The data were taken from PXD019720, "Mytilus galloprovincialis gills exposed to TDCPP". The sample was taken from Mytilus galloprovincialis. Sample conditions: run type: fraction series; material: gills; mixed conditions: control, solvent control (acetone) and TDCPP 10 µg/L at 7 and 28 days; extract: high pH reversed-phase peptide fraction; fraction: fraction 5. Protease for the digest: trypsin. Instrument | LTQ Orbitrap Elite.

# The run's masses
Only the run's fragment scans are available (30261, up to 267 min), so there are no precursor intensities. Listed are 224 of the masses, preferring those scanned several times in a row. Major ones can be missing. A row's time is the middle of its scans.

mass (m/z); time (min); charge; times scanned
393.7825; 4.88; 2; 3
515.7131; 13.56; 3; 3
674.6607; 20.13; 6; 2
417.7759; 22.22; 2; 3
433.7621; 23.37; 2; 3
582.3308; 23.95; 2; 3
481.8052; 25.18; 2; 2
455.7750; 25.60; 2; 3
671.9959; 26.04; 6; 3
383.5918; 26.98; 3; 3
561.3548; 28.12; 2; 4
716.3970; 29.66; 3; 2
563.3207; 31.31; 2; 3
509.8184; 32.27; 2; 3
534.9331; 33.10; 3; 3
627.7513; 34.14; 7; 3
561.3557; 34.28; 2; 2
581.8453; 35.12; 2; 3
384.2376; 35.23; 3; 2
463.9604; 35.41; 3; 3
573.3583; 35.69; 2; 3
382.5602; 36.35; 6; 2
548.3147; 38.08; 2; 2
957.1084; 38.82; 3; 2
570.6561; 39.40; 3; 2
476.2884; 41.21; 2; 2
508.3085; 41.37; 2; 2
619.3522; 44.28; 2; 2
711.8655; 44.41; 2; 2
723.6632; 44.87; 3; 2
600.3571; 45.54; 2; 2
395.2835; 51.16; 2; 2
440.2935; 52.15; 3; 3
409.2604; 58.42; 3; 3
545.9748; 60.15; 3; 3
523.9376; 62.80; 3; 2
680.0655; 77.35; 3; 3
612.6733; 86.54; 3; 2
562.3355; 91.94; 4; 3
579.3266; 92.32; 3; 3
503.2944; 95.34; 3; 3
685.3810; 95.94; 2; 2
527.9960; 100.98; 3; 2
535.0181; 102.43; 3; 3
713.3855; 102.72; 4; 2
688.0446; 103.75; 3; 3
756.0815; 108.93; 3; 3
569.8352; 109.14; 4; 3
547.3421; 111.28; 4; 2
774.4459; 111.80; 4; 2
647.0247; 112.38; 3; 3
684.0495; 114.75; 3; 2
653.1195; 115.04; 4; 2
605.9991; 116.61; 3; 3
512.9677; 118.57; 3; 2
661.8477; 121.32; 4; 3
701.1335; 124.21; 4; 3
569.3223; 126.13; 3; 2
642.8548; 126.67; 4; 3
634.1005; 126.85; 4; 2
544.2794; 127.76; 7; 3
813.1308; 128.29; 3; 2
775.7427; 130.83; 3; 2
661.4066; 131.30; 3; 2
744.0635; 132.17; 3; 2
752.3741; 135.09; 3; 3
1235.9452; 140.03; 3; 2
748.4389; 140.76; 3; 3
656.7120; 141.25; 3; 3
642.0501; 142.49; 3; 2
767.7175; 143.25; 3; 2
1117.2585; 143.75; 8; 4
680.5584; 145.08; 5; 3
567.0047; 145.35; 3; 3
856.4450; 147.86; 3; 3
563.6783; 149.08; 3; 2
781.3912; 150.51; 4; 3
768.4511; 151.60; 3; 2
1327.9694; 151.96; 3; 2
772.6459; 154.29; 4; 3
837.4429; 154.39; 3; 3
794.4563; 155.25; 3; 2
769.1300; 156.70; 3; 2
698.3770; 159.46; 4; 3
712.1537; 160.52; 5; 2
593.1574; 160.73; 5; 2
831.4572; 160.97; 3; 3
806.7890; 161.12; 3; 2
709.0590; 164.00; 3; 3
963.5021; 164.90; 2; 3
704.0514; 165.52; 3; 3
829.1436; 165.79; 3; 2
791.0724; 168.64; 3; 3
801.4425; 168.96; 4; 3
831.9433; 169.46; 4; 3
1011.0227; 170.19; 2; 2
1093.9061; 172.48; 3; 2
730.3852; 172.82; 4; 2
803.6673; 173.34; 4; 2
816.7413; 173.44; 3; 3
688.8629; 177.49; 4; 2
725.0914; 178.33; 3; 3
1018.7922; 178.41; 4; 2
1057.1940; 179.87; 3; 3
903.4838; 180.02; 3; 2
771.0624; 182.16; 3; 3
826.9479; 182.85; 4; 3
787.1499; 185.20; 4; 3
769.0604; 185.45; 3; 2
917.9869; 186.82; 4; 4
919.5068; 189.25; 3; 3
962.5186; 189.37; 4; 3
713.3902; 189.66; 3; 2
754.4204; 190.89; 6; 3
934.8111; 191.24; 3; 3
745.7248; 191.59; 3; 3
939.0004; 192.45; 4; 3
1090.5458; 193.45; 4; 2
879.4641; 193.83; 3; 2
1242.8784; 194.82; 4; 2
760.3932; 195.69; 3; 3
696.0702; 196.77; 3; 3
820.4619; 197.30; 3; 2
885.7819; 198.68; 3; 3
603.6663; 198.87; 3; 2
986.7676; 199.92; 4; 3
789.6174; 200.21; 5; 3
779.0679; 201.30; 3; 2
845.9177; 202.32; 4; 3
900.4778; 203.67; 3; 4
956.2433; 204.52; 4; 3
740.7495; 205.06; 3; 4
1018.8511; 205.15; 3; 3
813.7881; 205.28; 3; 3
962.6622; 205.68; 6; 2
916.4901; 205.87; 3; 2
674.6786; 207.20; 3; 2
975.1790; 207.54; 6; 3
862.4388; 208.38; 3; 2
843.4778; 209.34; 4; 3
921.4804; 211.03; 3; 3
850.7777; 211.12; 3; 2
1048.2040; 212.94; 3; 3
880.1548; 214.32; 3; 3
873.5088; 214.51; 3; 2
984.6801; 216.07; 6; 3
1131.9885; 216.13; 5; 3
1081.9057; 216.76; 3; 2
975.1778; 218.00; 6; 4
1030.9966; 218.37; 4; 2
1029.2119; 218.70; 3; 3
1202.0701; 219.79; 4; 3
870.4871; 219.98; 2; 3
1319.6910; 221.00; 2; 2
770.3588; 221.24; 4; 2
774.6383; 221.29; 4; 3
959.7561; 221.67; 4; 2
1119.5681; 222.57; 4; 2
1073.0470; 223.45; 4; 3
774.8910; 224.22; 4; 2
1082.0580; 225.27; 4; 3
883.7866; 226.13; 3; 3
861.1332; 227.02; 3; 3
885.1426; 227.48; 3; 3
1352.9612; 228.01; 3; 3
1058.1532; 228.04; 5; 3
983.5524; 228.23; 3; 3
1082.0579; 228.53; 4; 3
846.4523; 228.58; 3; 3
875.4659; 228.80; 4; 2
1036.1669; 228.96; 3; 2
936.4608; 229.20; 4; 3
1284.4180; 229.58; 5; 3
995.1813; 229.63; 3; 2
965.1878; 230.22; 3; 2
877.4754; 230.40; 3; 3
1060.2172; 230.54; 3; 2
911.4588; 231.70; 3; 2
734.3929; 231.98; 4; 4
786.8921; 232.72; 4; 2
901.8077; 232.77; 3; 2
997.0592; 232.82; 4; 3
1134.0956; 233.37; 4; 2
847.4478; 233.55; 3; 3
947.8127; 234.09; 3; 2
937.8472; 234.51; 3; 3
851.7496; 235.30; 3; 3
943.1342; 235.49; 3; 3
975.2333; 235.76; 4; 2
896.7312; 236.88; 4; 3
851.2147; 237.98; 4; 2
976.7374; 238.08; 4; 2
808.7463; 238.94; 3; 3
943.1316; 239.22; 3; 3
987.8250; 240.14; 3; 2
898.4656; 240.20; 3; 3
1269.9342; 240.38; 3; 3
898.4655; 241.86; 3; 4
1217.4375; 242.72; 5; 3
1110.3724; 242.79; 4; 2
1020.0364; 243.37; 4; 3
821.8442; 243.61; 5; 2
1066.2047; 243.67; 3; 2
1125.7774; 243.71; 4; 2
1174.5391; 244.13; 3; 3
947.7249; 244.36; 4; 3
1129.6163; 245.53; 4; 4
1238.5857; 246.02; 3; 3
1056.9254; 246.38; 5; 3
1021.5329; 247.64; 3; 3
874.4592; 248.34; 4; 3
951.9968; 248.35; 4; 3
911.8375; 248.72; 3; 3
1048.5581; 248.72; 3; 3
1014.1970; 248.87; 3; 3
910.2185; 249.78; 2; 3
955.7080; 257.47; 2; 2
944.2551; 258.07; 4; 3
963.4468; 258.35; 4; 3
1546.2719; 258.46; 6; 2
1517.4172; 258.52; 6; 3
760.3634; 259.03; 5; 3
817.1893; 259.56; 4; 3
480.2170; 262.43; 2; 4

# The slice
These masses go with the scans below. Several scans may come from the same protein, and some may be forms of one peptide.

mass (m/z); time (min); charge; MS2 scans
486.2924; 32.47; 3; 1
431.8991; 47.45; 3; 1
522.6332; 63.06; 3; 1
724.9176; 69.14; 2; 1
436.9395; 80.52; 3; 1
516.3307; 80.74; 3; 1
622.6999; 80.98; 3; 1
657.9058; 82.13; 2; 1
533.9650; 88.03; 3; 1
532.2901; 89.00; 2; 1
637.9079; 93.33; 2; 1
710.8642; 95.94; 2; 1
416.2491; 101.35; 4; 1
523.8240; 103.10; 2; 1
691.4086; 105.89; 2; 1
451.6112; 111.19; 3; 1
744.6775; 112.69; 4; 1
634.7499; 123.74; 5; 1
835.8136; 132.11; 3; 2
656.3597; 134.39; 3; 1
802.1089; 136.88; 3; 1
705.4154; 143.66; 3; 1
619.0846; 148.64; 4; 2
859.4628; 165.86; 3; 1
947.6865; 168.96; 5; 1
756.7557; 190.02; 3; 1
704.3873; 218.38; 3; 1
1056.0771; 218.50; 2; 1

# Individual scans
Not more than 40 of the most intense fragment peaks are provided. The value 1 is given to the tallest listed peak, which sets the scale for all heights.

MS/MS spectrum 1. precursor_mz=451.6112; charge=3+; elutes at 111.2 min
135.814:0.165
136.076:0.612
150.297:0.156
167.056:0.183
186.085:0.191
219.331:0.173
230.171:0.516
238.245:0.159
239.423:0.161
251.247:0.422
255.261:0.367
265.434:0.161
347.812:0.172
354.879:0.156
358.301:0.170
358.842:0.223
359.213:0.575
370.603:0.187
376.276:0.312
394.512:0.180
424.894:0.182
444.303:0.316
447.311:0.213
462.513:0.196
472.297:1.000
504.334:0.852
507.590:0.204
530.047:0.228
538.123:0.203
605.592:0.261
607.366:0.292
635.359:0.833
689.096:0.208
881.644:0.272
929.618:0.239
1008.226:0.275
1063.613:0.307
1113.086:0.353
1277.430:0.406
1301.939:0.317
Sequence: [TMT6plex]-ELYITGAK[TMT6plex] (firm)
Protein: 40S ribosomal protein S7 (MGAL_10B002301, A0A8B6BRR2)
Fragment ions: 136.076 [Y immonium], 230.171 [whole tag], 359.213 [b1], 376.276 [y1], 444.303 [a2], 447.311 [y2], 472.297 [b2], 504.334 [y3], 607.366 [a3], 635.359 [b3]

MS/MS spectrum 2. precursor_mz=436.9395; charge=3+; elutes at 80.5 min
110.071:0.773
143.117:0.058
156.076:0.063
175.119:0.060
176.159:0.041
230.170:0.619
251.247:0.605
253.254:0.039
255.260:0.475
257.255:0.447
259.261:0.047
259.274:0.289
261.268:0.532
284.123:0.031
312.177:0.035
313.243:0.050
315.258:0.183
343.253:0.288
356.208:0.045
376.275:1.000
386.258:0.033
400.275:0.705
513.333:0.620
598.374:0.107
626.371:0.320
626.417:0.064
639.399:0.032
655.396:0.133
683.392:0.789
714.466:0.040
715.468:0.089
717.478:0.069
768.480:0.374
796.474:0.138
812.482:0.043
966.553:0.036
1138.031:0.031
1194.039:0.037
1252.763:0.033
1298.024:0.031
Sequence: [TMT6plex]-IGPEGLHK[TMT6plex] (firm)
Protein: a variant or close relative of Uncharacterized protein (MGAL_10B038950, A0A8B6EVM7)
Fragment ions: 110.071 [H immonium], 230.170 [whole tag], 284.123 [internal GPE], 315.258 [a1], 343.253 [b1], 376.275 [y1], 400.275 [b2], 513.333 [y2], 598.374 [a4], 626.371 [b4], 626.417 [y3], 655.396 [a5], 683.392 [b5], 768.480 [a6], 796.474 [b6], 812.482 [y5], 966.553 [y7]

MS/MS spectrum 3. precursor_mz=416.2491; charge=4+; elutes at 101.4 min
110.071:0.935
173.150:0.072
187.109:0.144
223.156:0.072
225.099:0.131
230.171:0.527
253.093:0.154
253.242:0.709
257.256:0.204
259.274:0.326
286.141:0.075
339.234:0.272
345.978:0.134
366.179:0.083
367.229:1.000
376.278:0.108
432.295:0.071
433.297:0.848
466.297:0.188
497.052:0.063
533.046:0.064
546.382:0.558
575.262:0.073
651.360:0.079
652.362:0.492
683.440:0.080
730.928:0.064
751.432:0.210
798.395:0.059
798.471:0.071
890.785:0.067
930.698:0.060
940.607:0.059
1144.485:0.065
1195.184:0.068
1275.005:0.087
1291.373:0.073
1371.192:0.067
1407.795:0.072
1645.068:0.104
Sequence: [TMT6plex]-HVADVIDHLGK[TMT6plex] (firm)
Protein: Tyrosinase (MGAL_10B001462, A0A8B6DKK3)
Fragment ions: 110.071 [H immonium], 225.099 [internal DH-CO], 230.171 [whole tag], 253.093 [internal DH], 286.141 [internal VAD], 339.234 [a1], 366.179 [internal IDH], 367.229 [b1], 376.278 [y1], 433.297 [y2], 466.297 [b2], 546.382 [y3], 652.362 [b4], 683.440 [y4], 751.432 [b5], 798.471 [y5]

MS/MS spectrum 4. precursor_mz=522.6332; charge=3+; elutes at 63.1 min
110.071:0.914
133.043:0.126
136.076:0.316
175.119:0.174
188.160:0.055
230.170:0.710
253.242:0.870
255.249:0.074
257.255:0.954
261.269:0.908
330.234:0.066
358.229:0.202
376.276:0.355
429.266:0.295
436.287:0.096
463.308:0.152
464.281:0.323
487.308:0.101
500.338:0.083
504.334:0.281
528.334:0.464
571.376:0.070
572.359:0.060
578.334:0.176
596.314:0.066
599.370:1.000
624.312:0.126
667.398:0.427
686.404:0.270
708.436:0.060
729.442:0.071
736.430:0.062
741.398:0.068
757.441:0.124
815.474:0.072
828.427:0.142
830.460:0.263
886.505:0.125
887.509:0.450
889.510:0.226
Sequence: [TMT6plex]-QAVAHYYQK[TMT6plex] (firm)
Protein: DUF1279 domain-containing protein (MGAL_10B036565, A0A8B6FJJ8)
Fragment ions: 110.071 [H immonium], 136.076 [Y immonium], 230.170 [whole tag], 330.234 [a1], 358.229 [b1], 376.276 [y1], 429.266 [b2], 487.308 [y2-NH3], 500.338 [a3], 504.334 [y2], 528.334 [b3], 571.376 [a4], 599.370 [b4], 667.398 [y3], 708.436 [a5], 736.430 [b5], 830.460 [y4]

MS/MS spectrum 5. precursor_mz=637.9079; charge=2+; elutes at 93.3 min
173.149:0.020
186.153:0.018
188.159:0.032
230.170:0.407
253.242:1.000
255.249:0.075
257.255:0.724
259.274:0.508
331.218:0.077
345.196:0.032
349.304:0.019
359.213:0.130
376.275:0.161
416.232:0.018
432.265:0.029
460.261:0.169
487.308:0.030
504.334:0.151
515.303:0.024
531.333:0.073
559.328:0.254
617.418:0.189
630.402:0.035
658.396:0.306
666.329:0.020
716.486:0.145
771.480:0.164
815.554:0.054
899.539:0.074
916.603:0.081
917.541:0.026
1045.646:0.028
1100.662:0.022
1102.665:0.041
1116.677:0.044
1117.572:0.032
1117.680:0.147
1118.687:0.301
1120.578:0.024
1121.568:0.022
Sequence: [TMT6plex]-ETVVLQK[TMT6plex] (good)
Protein: Fucolectin tachylectin-4 pentraxin-1 domain-containing protein (MGAL_10B059956, A0A8B6E4M4)
Fragment ions: 230.170 [whole tag], 331.218 [a1], 359.213 [b1], 376.275 [y1], 432.265 [a2], 460.261 [b2], 487.308 [y2-NH3], 504.334 [y2], 531.333 [a3], 559.328 [b3], 617.418 [y3], 630.402 [a4], 658.396 [b4], 716.486 [y4], 771.480 [b5], 815.554 [y5], 899.539 [b6], 916.603 [y6]

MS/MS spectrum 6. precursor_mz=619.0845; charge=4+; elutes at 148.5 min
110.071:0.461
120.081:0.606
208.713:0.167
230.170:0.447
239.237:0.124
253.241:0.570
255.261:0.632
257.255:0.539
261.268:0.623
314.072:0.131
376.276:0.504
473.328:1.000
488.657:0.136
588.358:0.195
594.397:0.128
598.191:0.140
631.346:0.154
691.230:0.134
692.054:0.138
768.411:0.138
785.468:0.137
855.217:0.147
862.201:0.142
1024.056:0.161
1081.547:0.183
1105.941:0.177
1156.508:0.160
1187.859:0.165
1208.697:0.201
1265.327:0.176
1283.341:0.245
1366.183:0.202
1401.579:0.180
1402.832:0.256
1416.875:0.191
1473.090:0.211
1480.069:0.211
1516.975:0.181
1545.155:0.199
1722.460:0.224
Sequence: [TMT6plex]-VAC[Carbamidomethyl]AHLDTIGETFQLDPK[TMT6plex] (good)
Protein: T-complex protein 1 subunit epsilon (MGAL_10B076912, A0A8B6BGH3)
Fragment ions: 110.071 [H immonium], 120.081 [F immonium], 230.170 [whole tag], 376.276 [y1], 473.328 [y2], 588.358 [y3], 631.346 [b4], 768.411 [b5]

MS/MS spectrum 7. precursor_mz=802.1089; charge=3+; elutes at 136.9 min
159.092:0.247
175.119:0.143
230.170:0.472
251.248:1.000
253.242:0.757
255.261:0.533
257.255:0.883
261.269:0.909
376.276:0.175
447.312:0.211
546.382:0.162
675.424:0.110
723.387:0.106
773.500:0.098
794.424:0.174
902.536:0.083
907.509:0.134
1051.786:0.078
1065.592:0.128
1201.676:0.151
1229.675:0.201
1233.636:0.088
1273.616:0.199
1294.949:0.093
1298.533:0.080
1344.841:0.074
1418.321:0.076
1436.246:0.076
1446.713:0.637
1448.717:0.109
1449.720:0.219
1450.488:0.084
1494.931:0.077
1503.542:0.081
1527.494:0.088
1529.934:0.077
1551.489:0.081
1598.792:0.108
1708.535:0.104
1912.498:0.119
Sequence: [TMT6plex]-GK[TMT6plex]EETPEWWQEVAK[TMT6plex] (good)
Protein: Sulfinoalanine decarboxylase (MGAL_10B064223, A0A8B6FGU2)
Fragment ions: 159.092 [W immonium], 230.170 [whole tag], 376.276 [y1], 447.312 [y2], 546.382 [y3], 675.424 [y4], 773.500 [b3], 902.536 [b4], 1201.676 [a7], 1229.675 [b7]

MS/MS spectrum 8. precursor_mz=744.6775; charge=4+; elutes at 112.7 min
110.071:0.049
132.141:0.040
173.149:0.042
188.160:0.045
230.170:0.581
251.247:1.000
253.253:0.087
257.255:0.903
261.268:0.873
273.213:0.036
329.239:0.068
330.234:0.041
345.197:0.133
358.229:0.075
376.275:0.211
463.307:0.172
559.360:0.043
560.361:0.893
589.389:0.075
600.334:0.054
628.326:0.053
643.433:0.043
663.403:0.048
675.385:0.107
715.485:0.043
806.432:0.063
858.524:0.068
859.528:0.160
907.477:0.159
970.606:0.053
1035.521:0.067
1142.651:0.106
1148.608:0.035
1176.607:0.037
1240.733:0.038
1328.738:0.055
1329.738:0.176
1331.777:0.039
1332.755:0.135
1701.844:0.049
Sequence: [TMT6plex]-QK[TMT6plex]PEAIDK[TMT6plex]ETLQTMDPSK[TMT6plex] (firm)
Protein: Uncharacterized protein (MGAL_10B038950, A0A8B6EVM7)
Fragment ions: 230.170 [whole tag], 330.234 [a1], 358.229 [b1], 376.275 [y1], 463.307 [y2], 560.361 [y3], 675.385 [y4], 715.485 [b2], 806.432 [y5], 907.477 [y6], 1035.521 [y7], 1142.651 [b14-NH3^2], 1148.608 [y8], 1240.733 [b7]

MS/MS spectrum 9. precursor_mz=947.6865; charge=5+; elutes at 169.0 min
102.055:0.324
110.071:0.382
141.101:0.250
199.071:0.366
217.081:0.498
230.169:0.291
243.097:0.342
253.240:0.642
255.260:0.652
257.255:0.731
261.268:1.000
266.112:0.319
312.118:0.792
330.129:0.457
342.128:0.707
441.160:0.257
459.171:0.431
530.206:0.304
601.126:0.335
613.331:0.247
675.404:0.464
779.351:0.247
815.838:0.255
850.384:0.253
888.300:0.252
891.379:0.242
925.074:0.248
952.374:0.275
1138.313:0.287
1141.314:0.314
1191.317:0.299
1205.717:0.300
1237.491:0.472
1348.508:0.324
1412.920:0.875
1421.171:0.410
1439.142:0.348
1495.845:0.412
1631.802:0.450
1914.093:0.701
Sequence: [Acetyl]-AESEANPAPEDVHEEDTNAPGYK[TMT6plex]PPEFEPLENILK[TMT6plex]K[TMT6plex] (tentative)
Protein: Rho GDP-dissociation inhibitor 3 (MGAL_10B057277, A0A8B6CIZ4), if the peptide is right
Fragment ions: 102.055 [E immonium], 110.071 [H immonium], 230.169 [whole tag], 243.097 [b2], 312.118 [b3-H2O], 330.129 [b3], 342.128 [internal PED], 441.160 [b4-H2O], 459.171 [b4], 530.206 [b5], 675.404 [internal PGYK[TMT6plex]], 891.379 [b9-H2O], 925.074 [y35^5], 1412.920 [y8]

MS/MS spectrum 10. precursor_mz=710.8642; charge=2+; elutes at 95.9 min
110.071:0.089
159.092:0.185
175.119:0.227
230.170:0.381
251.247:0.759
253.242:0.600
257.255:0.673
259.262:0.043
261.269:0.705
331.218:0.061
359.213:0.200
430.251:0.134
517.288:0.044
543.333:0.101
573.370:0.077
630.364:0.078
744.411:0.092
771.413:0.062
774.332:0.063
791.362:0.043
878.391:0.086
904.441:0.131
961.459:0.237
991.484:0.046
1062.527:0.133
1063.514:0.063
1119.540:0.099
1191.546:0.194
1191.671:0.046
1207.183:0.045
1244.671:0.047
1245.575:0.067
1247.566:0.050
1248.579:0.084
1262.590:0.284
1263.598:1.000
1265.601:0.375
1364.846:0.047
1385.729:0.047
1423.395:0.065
Sequence: [TMT6plex]-EAISNC[Carbamidomethyl]GWVR (firm)
Protein: SH3-domain binding protein 2 (MGAL_10B007738, A0A8B6DLQ6)
Fragment ions: 159.092 [W immonium], 175.119 [y1], 230.170 [whole tag], 331.218 [a1], 359.213 [b1], 430.251 [b2], 517.288 [y4], 543.333 [b3], 630.364 [b4], 744.411 [b5], 774.332 [y6-NH3], 791.362 [y6], 878.391 [y7], 904.441 [b6], 961.459 [b7], 991.484 [y8]

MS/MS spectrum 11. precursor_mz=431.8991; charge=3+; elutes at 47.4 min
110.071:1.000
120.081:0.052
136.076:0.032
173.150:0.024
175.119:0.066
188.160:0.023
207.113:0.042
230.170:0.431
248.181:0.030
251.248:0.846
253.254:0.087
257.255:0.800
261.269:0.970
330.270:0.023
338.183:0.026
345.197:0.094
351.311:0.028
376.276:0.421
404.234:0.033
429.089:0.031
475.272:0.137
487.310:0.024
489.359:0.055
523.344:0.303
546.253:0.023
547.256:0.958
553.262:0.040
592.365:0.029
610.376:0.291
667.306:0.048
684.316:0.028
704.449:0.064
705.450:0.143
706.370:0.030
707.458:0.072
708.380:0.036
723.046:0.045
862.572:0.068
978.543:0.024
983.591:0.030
Sequence: [TMT6plex]-DSDHSFK[TMT6plex] (firm)
Protein: Lipocalin/cytosolic fatty-acid binding domain-containing protein (MGAL_10B027096, A0A8B6F9U2)
Fragment ions: 110.071 [H immonium], 120.081 [F immonium], 230.170 [whole tag], 345.197 [b1], 376.276 [y1], 404.234 [a2], 523.344 [y2], 547.256 [b3], 592.365 [y3-H2O], 610.376 [y3], 684.316 [b4]

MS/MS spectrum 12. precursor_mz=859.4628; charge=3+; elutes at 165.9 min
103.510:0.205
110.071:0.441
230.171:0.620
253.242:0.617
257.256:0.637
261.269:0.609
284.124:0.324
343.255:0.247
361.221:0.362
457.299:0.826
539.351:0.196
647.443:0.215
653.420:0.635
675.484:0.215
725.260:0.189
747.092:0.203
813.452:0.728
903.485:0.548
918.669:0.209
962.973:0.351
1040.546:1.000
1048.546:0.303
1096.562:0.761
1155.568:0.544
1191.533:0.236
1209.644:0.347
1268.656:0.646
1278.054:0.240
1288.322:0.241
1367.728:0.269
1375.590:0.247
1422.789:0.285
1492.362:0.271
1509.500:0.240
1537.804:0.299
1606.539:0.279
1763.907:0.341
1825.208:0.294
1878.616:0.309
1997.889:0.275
Sequence: [TMT6plex]-INPVC[Carbamidomethyl]PADLVIDHSIQVDVSR (firm)
Protein: Aconitate hydratase (MGAL_10B028179, A0A8B6GTU2)
Fragment ions: 110.071 [H immonium], 230.171 [whole tag], 284.124 [internal PAD], 343.255 [b1], 361.221 [y3], 457.299 [b2], 653.420 [b4], 813.452 [b5], 903.485 [y8], 1040.546 [y9], 1096.562 [b8], 1155.568 [y10], 1209.644 [b9], 1268.656 [y11], 1367.728 [y12], 1763.907 [y16]

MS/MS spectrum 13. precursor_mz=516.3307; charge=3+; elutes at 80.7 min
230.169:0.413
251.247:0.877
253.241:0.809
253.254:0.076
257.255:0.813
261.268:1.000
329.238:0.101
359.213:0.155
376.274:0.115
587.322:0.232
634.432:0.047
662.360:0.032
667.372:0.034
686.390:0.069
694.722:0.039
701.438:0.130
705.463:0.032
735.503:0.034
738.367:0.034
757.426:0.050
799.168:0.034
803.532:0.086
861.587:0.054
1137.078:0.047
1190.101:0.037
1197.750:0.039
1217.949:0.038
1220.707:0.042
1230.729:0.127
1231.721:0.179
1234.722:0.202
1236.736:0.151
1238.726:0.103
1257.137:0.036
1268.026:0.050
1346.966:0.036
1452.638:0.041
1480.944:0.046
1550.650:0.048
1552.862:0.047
Sequence: [TMT6plex]-EIDVAGK[TMT6plex]K[TMT6plex] (good)
Protein: 40S ribosomal protein S7 (MGAL_10B002301, A0A8B6BRR2)
Fragment ions: 230.169 [whole tag], 359.213 [b1], 376.274 [y1], 587.322 [b3], 686.390 [b4], 757.426 [b5], 861.587 [y4]

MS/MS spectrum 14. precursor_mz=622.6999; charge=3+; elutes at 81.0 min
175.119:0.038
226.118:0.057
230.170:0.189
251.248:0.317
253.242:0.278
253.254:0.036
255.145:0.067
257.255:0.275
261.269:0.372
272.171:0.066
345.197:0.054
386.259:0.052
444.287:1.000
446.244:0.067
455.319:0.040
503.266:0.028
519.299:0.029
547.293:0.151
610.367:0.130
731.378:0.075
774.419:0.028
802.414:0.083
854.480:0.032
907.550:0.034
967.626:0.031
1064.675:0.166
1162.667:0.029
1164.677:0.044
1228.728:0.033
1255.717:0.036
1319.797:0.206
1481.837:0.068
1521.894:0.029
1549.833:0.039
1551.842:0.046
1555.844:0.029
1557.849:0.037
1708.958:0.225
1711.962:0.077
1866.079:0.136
Sequence: [TMT6plex]-DTTPSAPK[TMT6plex]PQIPR (firm)
Protein: Membrane-associated progesterone receptor component (MGAL_10B000244, A0A8B6CVA6)
Fragment ions: 175.119 [y1], 230.170 [whole tag], 255.145 [y2-NH3], 272.171 [y2], 345.197 [b1], 446.244 [b2], 519.299 [a3], 547.293 [b3], 610.367 [y5], 731.378 [b5], 774.419 [a6], 802.414 [b6], 967.626 [y6], 1064.675 [y7], 1319.797 [y10], 1481.837 [b10], 1521.894 [y12], 1866.079 [precursor]

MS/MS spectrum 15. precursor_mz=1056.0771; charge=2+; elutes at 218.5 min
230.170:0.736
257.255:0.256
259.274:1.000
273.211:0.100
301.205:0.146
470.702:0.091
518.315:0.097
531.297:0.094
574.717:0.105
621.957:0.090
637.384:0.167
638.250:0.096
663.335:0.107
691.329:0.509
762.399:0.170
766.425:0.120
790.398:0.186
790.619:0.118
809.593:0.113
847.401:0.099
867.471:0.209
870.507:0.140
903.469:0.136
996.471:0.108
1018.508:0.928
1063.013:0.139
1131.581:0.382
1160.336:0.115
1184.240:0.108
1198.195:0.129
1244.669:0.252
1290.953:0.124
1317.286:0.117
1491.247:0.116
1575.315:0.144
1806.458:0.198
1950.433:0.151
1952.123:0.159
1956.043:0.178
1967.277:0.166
Sequence: [TMT6plex]-ATEC[Carbamidomethyl]VLDLLTEFNK[TMT6plex] (firm)
Protein: Fucolectin tachylectin-4 pentraxin-1 domain-containing protein (MGAL_10B059956, A0A8B6E4M4)
Fragment ions: 230.170 [whole tag], 273.211 [a1], 301.205 [b1], 531.297 [b3], 637.384 [y3], 663.335 [a4], 691.329 [b4], 762.399 [a5], 766.425 [y4], 790.398 [b5], 867.471 [y5], 903.469 [b6], 1018.508 [b7], 1131.581 [b8], 1244.669 [b9]

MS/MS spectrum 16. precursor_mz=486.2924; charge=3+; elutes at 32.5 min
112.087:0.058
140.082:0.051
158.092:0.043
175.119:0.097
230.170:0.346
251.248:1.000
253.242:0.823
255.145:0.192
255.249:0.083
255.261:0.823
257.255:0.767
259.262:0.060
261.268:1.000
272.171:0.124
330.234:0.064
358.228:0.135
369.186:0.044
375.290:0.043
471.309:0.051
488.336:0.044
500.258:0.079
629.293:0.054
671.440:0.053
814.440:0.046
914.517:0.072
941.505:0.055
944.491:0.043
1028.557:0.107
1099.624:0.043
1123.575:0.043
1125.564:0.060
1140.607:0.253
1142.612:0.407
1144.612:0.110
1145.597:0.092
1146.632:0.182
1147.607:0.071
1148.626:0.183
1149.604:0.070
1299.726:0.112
Sequence: [TMT6plex]-QIK[TMT6plex]ENNPR (good)
Protein: T-complex protein 1 subunit epsilon (MGAL_10B076912, A0A8B6BGH3)
Fragment ions: 112.087 [R-NH3 immonium], 158.092 [y1-NH3], 175.119 [y1], 230.170 [whole tag], 255.145 [y2-NH3], 272.171 [y2], 330.234 [a1], 358.228 [b1], 369.186 [y3-NH3], 471.309 [b2], 500.258 [y4], 629.293 [y5]

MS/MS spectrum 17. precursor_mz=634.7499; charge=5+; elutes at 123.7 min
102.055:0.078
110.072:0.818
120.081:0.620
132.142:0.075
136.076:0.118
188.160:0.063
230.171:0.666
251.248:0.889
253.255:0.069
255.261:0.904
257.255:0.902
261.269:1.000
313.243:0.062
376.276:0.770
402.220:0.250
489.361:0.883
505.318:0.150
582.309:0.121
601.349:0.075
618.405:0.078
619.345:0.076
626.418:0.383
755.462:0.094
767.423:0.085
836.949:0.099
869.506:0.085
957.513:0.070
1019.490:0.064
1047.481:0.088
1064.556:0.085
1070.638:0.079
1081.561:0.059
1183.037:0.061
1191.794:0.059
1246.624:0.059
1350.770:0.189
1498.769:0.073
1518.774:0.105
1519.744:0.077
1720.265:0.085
Sequence: [TMT6plex]-GDYK[TMT6plex]VESLFTDDDK[TMT6plex]NEHLK[TMT6plex] (firm)
Protein: Rho GDP-dissociation inhibitor 3 (MGAL_10B057277, A0A8B6CIZ4)
Fragment ions: 102.055 [E immonium], 110.072 [H immonium], 120.081 [F immonium], 136.076 [Y immonium], 230.171 [whole tag], 376.276 [y1], 402.220 [b2], 489.361 [y2], 601.349 [internal K[TMT6plex]NE], 619.345 [b7^2], 626.418 [y3], 755.462 [y4], 836.949 [y10^2], 869.506 [y5], 1350.770 [b8]

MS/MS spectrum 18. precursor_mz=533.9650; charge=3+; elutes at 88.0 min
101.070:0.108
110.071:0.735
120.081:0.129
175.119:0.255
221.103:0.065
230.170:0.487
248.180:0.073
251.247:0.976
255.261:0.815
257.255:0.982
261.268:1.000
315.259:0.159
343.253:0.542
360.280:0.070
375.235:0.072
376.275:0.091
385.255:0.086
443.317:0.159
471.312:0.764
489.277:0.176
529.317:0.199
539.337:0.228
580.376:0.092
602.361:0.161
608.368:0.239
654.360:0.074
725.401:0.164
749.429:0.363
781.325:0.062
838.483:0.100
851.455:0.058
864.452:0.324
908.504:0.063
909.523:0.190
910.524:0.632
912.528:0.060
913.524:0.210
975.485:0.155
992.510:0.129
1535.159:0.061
Sequence: [TMT6plex]-LQHQDFINTVR (firm)
Protein: C2HC/C3H-type domain-containing protein (MGAL_10B009777, A0A8B6FIL2)
Fragment ions: 101.070 [Q immonium], 110.071 [H immonium], 120.081 [F immonium], 175.119 [y1], 230.170 [whole tag], 315.259 [a1], 343.253 [b1], 375.235 [y3], 443.317 [a2], 471.312 [b2], 489.277 [y4], 580.376 [a3], 602.361 [y5], 608.368 [b3], 749.429 [y6], 851.455 [b5], 864.452 [y7], 975.485 [y8-NH3], 992.510 [y8]

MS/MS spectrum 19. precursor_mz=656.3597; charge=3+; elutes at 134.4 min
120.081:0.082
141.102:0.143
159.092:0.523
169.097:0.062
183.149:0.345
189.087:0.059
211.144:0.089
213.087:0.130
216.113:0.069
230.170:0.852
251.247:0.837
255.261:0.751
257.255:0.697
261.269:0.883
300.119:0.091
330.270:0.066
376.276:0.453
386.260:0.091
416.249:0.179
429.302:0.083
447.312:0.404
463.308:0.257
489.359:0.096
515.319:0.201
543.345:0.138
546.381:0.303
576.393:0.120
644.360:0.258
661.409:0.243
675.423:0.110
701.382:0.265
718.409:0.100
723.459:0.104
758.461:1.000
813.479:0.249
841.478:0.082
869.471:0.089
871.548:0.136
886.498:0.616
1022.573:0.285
Sequence: DTWNAK[TMT6plex]PSDFLSK[TMT6plex] (fair)
Protein: NADH dehydrogenase [ubiquinone] 1 alpha subcomplex subunit 6 (MGAL_10B010679, A0A8B6BYB8), if the peptide is right
Fragment ions: 120.081 [F immonium], 159.092 [W immonium], 189.087 [a2], 230.170 [whole tag], 376.276 [y1], 463.308 [y2], 576.393 [y3], 723.459 [y4], 1022.573 [y7]

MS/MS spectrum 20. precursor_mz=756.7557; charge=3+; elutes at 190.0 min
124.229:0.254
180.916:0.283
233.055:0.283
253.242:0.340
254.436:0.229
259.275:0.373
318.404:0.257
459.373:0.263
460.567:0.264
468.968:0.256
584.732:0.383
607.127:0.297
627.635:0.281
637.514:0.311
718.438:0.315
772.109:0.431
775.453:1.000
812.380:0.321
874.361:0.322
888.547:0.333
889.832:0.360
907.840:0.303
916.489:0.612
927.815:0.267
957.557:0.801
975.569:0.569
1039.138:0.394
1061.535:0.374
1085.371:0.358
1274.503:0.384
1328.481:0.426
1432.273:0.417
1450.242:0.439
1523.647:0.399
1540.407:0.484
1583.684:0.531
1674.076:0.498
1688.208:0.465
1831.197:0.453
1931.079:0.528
Sequence: [TMT6plex]-VFLEGISYLTPEQEGK[TMT6plex] (good)
Protein: Poly(A)-specific ribonuclease PARN (MGAL_10B000266, A0A8B6DY83)
Fragment ions: 718.438 [b4], 775.453 [b5], 888.547 [b6], 916.489 [y6], 957.557 [b7-H2O], 975.569 [b7]

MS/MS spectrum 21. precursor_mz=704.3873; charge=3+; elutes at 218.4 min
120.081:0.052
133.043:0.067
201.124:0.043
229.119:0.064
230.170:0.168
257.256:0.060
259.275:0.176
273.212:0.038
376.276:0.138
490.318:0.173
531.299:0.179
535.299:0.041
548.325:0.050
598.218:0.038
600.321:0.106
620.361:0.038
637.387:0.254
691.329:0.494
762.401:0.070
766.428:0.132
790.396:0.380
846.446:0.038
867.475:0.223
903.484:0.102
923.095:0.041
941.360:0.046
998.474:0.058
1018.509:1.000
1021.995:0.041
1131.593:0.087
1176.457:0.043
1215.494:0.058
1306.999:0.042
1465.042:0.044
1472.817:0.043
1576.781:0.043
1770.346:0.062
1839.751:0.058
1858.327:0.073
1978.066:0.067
The same neutral mass as scan 15, in a different charge state and at about the same time. Recurring here: that scan's b4, b5, b6, b7, b8, y3, y4 and y5.
Sequence: [TMT6plex]-ATEC[Carbamidomethyl]VLDLLTEFNK[TMT6plex] (firm)
Protein: Fucolectin tachylectin-4 pentraxin-1 domain-containing protein (MGAL_10B059956, A0A8B6E4M4)
Fragment ions: 120.081 [F immonium], 133.043 [C(cam) immonium], 201.124 [internal LD-CO], 229.119 [internal LD], 230.170 [whole tag], 273.212 [a1], 376.276 [y1], 490.318 [y2], 531.299 [b3], 620.361 [y3-NH3], 637.387 [y3], 691.329 [b4], 762.401 [a5], 766.428 [y4], 790.396 [b5], 846.446 [y12-H2O^2], 867.475 [y5], 903.484 [b6], 1018.509 [b7], 1131.593 [b8]

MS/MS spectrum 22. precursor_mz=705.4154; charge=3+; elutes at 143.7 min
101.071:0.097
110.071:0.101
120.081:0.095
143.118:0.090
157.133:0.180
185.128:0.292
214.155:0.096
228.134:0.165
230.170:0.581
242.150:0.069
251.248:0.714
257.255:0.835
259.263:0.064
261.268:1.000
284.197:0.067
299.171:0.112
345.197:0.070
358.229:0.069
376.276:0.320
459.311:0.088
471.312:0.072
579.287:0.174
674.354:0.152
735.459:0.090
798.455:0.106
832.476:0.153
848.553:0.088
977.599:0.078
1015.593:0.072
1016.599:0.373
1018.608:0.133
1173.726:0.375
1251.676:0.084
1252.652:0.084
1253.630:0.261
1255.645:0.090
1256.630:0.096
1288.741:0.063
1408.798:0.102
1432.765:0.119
Sequence: LAVQLGMLDPVEK[TMT6plex]DK[TMT6plex] (firm)
Protein: Peroxiredoxin 6, 1-Cys peroxiredoxin (MGAL_10B004040, A0A8B6FA66)
Fragment ions: 101.071 [Q immonium], 157.133 [a2], 185.128 [b2], 230.170 [whole tag], 284.197 [b3], 376.276 [y1], 848.553 [y3], 977.599 [y4], 1173.726 [y6], 1288.741 [y7]

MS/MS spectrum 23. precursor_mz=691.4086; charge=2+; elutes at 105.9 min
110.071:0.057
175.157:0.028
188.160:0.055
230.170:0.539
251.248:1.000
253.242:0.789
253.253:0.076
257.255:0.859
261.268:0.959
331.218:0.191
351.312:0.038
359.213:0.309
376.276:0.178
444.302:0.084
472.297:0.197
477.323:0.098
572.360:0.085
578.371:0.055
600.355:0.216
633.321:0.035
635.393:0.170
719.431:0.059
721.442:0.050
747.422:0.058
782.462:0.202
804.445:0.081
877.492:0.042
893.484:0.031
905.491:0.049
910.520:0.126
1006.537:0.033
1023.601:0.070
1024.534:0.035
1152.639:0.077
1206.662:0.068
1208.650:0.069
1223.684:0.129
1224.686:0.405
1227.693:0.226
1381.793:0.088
Sequence: [TMT6plex]-ELQFGTTK[TMT6plex] (firm)
Protein: T-complex protein 1 subunit epsilon (MGAL_10B076912, A0A8B6BGH3)
Fragment ions: 230.170 [whole tag], 331.218 [a1], 359.213 [b1], 376.276 [y1], 444.302 [a2], 472.297 [b2], 477.323 [y2], 572.360 [a3], 578.371 [y3], 600.355 [b3], 635.393 [y4], 719.431 [a4], 747.422 [b4], 782.462 [y5], 804.445 [b5], 877.492 [a6], 905.491 [b6], 910.520 [y6], 1006.537 [b7], 1023.601 [y7]

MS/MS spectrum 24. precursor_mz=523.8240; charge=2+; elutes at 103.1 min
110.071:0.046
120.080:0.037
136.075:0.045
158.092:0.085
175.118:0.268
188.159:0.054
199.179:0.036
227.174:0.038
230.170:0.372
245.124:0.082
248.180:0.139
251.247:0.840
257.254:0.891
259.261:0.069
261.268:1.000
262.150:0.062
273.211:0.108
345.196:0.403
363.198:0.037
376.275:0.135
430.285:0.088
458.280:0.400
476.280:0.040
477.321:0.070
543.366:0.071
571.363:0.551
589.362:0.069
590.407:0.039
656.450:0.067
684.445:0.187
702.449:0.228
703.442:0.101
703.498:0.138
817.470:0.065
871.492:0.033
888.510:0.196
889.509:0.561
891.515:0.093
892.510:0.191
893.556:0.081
Sequence: [TMT6plex]-DLLLTSR (firm)
Protein: Uncharacterized protein (MGAL_10B038950, A0A8B6EVM7)
Fragment ions: 158.092 [y1-NH3], 175.118 [y1], 230.170 [whole tag], 245.124 [y2-NH3], 262.150 [y2], 345.196 [b1], 363.198 [y3], 430.285 [a2], 458.280 [b2], 476.280 [y4], 543.366 [a3], 571.363 [b3], 589.362 [y5], 656.450 [a4], 684.445 [b4], 702.449 [y6]

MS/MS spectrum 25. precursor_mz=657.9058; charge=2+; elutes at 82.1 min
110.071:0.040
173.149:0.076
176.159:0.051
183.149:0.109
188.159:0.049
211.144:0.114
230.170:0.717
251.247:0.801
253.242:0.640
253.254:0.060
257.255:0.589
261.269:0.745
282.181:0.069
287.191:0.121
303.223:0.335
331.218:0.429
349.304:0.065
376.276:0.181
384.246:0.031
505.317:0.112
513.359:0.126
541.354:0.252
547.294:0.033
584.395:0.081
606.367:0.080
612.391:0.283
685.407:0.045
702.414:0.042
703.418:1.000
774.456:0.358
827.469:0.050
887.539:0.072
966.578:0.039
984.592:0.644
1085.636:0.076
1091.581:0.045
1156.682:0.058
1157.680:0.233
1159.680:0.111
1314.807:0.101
Sequence: [TMT6plex]-TPLAPTEK[TMT6plex] (firm)
Protein: cAMP-regulated phosphoprotein 19 (MGAL_10B003371, A0A8B6DBX6)
Fragment ions: 183.149 [internal PL-CO], 211.144 [internal PL], 230.170 [whole tag], 282.181 [internal PLA], 303.223 [a1], 331.218 [b1], 376.276 [y1], 505.317 [y2], 513.359 [a3], 541.354 [b3], 584.395 [a4], 606.367 [y3], 612.391 [b4], 685.407 [y4-H2O], 703.418 [y4], 774.456 [y5], 887.539 [y6], 966.578 [y7-H2O], 984.592 [y7], 1314.807 [precursor]

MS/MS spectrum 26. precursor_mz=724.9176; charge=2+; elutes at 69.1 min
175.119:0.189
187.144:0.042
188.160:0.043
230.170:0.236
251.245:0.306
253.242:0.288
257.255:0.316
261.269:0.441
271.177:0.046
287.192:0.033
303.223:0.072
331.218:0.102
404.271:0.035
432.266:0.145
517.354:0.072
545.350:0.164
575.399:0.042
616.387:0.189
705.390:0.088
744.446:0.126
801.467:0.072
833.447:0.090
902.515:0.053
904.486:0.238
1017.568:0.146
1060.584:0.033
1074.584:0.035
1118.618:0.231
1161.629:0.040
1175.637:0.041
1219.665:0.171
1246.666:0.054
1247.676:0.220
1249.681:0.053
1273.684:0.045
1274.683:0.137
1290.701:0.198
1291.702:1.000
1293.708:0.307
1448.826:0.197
Sequence: [TMT6plex]-TTLC[Carbamidomethyl]RDPK[TMT6plex] (tentative)
Protein: BTB domain-containing protein (MGAL_10B073227, A0A8B6F4H0), if the peptide is right
Fragment ions: 230.170 [whole tag], 303.223 [a1], 331.218 [b1], 404.271 [a2], 432.266 [b2], 517.354 [a3], 545.350 [b3], 904.486 [y5], 1017.568 [y6], 1118.618 [y7], 1448.826 [precursor]

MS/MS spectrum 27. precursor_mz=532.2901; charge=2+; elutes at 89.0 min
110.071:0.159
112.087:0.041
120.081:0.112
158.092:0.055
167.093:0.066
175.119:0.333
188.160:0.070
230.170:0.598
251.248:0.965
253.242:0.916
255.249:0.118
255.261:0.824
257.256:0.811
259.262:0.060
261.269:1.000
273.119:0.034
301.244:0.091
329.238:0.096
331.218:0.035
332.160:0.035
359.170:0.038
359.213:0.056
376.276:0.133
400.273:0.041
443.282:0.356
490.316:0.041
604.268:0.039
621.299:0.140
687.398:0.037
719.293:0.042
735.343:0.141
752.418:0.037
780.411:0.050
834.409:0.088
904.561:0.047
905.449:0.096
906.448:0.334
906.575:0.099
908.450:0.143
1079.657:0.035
Sequence: [TMT6plex]-VNPFSDR (good)
Protein: Calcium and integrin-binding protein 1 (MGAL_10B068570, A0A8B6CVP0)
Fragment ions: 112.087 [R-NH3 immonium], 120.081 [F immonium], 158.092 [y1-NH3], 175.119 [y1], 230.170 [whole tag], 273.119 [y2-NH3], 301.244 [a1], 329.238 [b1], 359.170 [y3-H2O], 443.282 [b2], 604.268 [y5-NH3], 621.299 [y5], 687.398 [b4], 735.343 [y6]

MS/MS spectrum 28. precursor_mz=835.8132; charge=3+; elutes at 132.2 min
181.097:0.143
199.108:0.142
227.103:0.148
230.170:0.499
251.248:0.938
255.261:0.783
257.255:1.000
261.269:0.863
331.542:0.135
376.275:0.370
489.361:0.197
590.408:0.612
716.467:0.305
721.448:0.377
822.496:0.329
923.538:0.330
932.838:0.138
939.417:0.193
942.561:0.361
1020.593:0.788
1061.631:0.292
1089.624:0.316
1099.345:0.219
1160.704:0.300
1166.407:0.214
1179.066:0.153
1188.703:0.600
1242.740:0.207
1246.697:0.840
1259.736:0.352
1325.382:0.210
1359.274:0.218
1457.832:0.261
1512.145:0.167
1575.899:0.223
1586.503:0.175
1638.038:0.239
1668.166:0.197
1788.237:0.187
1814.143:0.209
Sequence: [TMT6plex]-K[TMT6plex]EPEFVAPEPTTMTIK[TMT6plex] (firm)
Protein: cAMP-regulated phosphoprotein 19 (MGAL_10B003371, A0A8B6DBX6)
Fragment ions: 181.097 [internal PT-H2O], 199.108 [internal PT], 227.103 [internal EP], 230.170 [whole tag], 376.275 [y1], 489.361 [y2], 590.408 [y3], 716.467 [b2], 721.448 [y4], 822.496 [y5], 923.538 [y6], 942.561 [b4], 1020.593 [y7], 1089.624 [b5], 1160.704 [a6], 1188.703 [b6], 1246.697 [y9], 1259.736 [b7]

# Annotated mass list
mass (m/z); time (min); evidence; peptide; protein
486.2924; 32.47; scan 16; [TMT6plex]-QIK[TMT6plex]ENNPR; T-complex protein 1 subunit epsilon (A0A8B6BGH3)
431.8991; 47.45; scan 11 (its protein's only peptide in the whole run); [TMT6plex]-DSDHSFK[TMT6plex]; Lipocalin/cytosolic fatty-acid binding domain-containing protein (A0A8B6F9U2) (rests on one peptide)
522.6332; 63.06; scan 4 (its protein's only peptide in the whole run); [TMT6plex]-QAVAHYYQK[TMT6plex]; DUF1279 domain-containing protein (A0A8B6FJJ8) (rests on one peptide)
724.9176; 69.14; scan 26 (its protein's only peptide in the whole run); [TMT6plex]-TTLC[Carbamidomethyl]RDPK[TMT6plex] (uncertain); BTB domain-containing protein (A0A8B6F4H0), if the peptide is right (rests on one peptide)
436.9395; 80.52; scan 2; [TMT6plex]-IGPEGLHK[TMT6plex]; a variant or close relative of Uncharacterized protein (A0A8B6EVM7)
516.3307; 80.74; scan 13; [TMT6plex]-EIDVAGK[TMT6plex]K[TMT6plex]; 40S ribosomal protein S7 (A0A8B6BRR2)
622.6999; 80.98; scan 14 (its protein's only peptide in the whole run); [TMT6plex]-DTTPSAPK[TMT6plex]PQIPR; Membrane-associated progesterone receptor component (A0A8B6CVA6) (rests on one peptide)
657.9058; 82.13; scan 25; [TMT6plex]-TPLAPTEK[TMT6plex]; cAMP-regulated phosphoprotein 19 (A0A8B6DBX6)
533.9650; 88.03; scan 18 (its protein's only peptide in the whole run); [TMT6plex]-LQHQDFINTVR; C2HC/C3H-type domain-containing protein (A0A8B6FIL2) (rests on one peptide)
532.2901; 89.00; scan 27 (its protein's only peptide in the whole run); [TMT6plex]-VNPFSDR; Calcium and integrin-binding protein 1 (A0A8B6CVP0) (rests on one peptide)
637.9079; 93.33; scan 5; [TMT6plex]-ETVVLQK[TMT6plex]; Fucolectin tachylectin-4 pentraxin-1 domain-containing protein (A0A8B6E4M4)
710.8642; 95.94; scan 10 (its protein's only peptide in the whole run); [TMT6plex]-EAISNC[Carbamidomethyl]GWVR; SH3-domain binding protein 2 (A0A8B6DLQ6) (rests on one peptide)
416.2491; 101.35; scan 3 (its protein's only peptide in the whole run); [TMT6plex]-HVADVIDHLGK[TMT6plex]; Tyrosinase (A0A8B6DKK3) (rests on one peptide)
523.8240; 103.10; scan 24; [TMT6plex]-DLLLTSR; Uncharacterized protein (A0A8B6EVM7)
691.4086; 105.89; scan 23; [TMT6plex]-ELQFGTTK[TMT6plex]; T-complex protein 1 subunit epsilon (A0A8B6BGH3)
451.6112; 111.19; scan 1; [TMT6plex]-ELYITGAK[TMT6plex]; 40S ribosomal protein S7 (A0A8B6BRR2)
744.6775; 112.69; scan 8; [TMT6plex]-QK[TMT6plex]PEAIDK[TMT6plex]ETLQTMDPSK[TMT6plex]; Uncharacterized protein (A0A8B6EVM7)
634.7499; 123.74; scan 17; [TMT6plex]-GDYK[TMT6plex]VESLFTDDDK[TMT6plex]NEHLK[TMT6plex]; Rho GDP-dissociation inhibitor 3 (A0A8B6CIZ4)
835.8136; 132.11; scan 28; [TMT6plex]-K[TMT6plex]EPEFVAPEPTTMTIK[TMT6plex]; cAMP-regulated phosphoprotein 19 (A0A8B6DBX6)
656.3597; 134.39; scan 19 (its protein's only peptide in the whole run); DTWNAK[TMT6plex]PSDFLSK[TMT6plex] (uncertain); NADH dehydrogenase [ubiquinone] 1 alpha subcomplex subunit 6 (A0A8B6BYB8), if the peptide is right (rests on one peptide)
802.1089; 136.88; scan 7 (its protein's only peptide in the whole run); [TMT6plex]-GK[TMT6plex]EETPEWWQEVAK[TMT6plex]; Sulfinoalanine decarboxylase (A0A8B6FGU2) (rests on one peptide)
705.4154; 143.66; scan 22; LAVQLGMLDPVEK[TMT6plex]DK[TMT6plex]; Peroxiredoxin 6, 1-Cys peroxiredoxin (A0A8B6FA66)
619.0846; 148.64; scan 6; [TMT6plex]-VAC[Carbamidomethyl]AHLDTIGETFQLDPK[TMT6plex]; T-complex protein 1 subunit epsilon (A0A8B6BGH3)
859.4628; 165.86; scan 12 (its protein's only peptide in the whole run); [TMT6plex]-INPVC[Carbamidomethyl]PADLVIDHSIQVDVSR; Aconitate hydratase (A0A8B6GTU2) (rests on one peptide)
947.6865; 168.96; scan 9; [Acetyl]-AESEANPAPEDVHEEDTNAPGYK[TMT6plex]PPEFEPLENILK[TMT6plex]K[TMT6plex] (uncertain); Rho GDP-dissociation inhibitor 3 (A0A8B6CIZ4), if the peptide is right
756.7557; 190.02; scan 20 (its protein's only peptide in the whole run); [TMT6plex]-VFLEGISYLTPEQEGK[TMT6plex]; Poly(A)-specific ribonuclease PARN (A0A8B6DY83) (rests on one peptide)
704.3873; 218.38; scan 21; [TMT6plex]-ATEC[Carbamidomethyl]VLDLLTEFNK[TMT6plex]; Fucolectin tachylectin-4 pentraxin-1 domain-containing protein (A0A8B6E4M4)
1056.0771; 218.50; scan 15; [TMT6plex]-ATEC[Carbamidomethyl]VLDLLTEFNK[TMT6plex]; Fucolectin tachylectin-4 pentraxin-1 domain-containing protein (A0A8B6E4M4)

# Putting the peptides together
- Scans 1 and 13: 2 peptides of 40S ribosomal protein S7 (MGAL_10B002301, A0A8B6BRR2). These scans cover residues 42-57 of its 199 residues.
- Scans 2, 8 and 24: 3 peptides of Uncharacterized protein (MGAL_10B038950, A0A8B6EVM7) or of its close relatives.
- Scans 5, 15 and 21: 2 peptides of Fucolectin tachylectin-4 pentraxin-1 domain-containing protein (MGAL_10B059956, A0A8B6E4M4). These scans cover residues 26-39 and 50-56 of its 171 residues.
- Scans 6, 16 and 23: 3 peptides of T-complex protein 1 subunit epsilon (MGAL_10B076912, A0A8B6BGH3). These scans cover residues 143-160, 361-368 and 481-488 of its 541 residues.
- Scans 25 and 28: 2 peptides of cAMP-regulated phosphoprotein 19 (MGAL_10B003371, A0A8B6DBX6). These scans cover residues 10-25 and 79-86 of its 121 residues.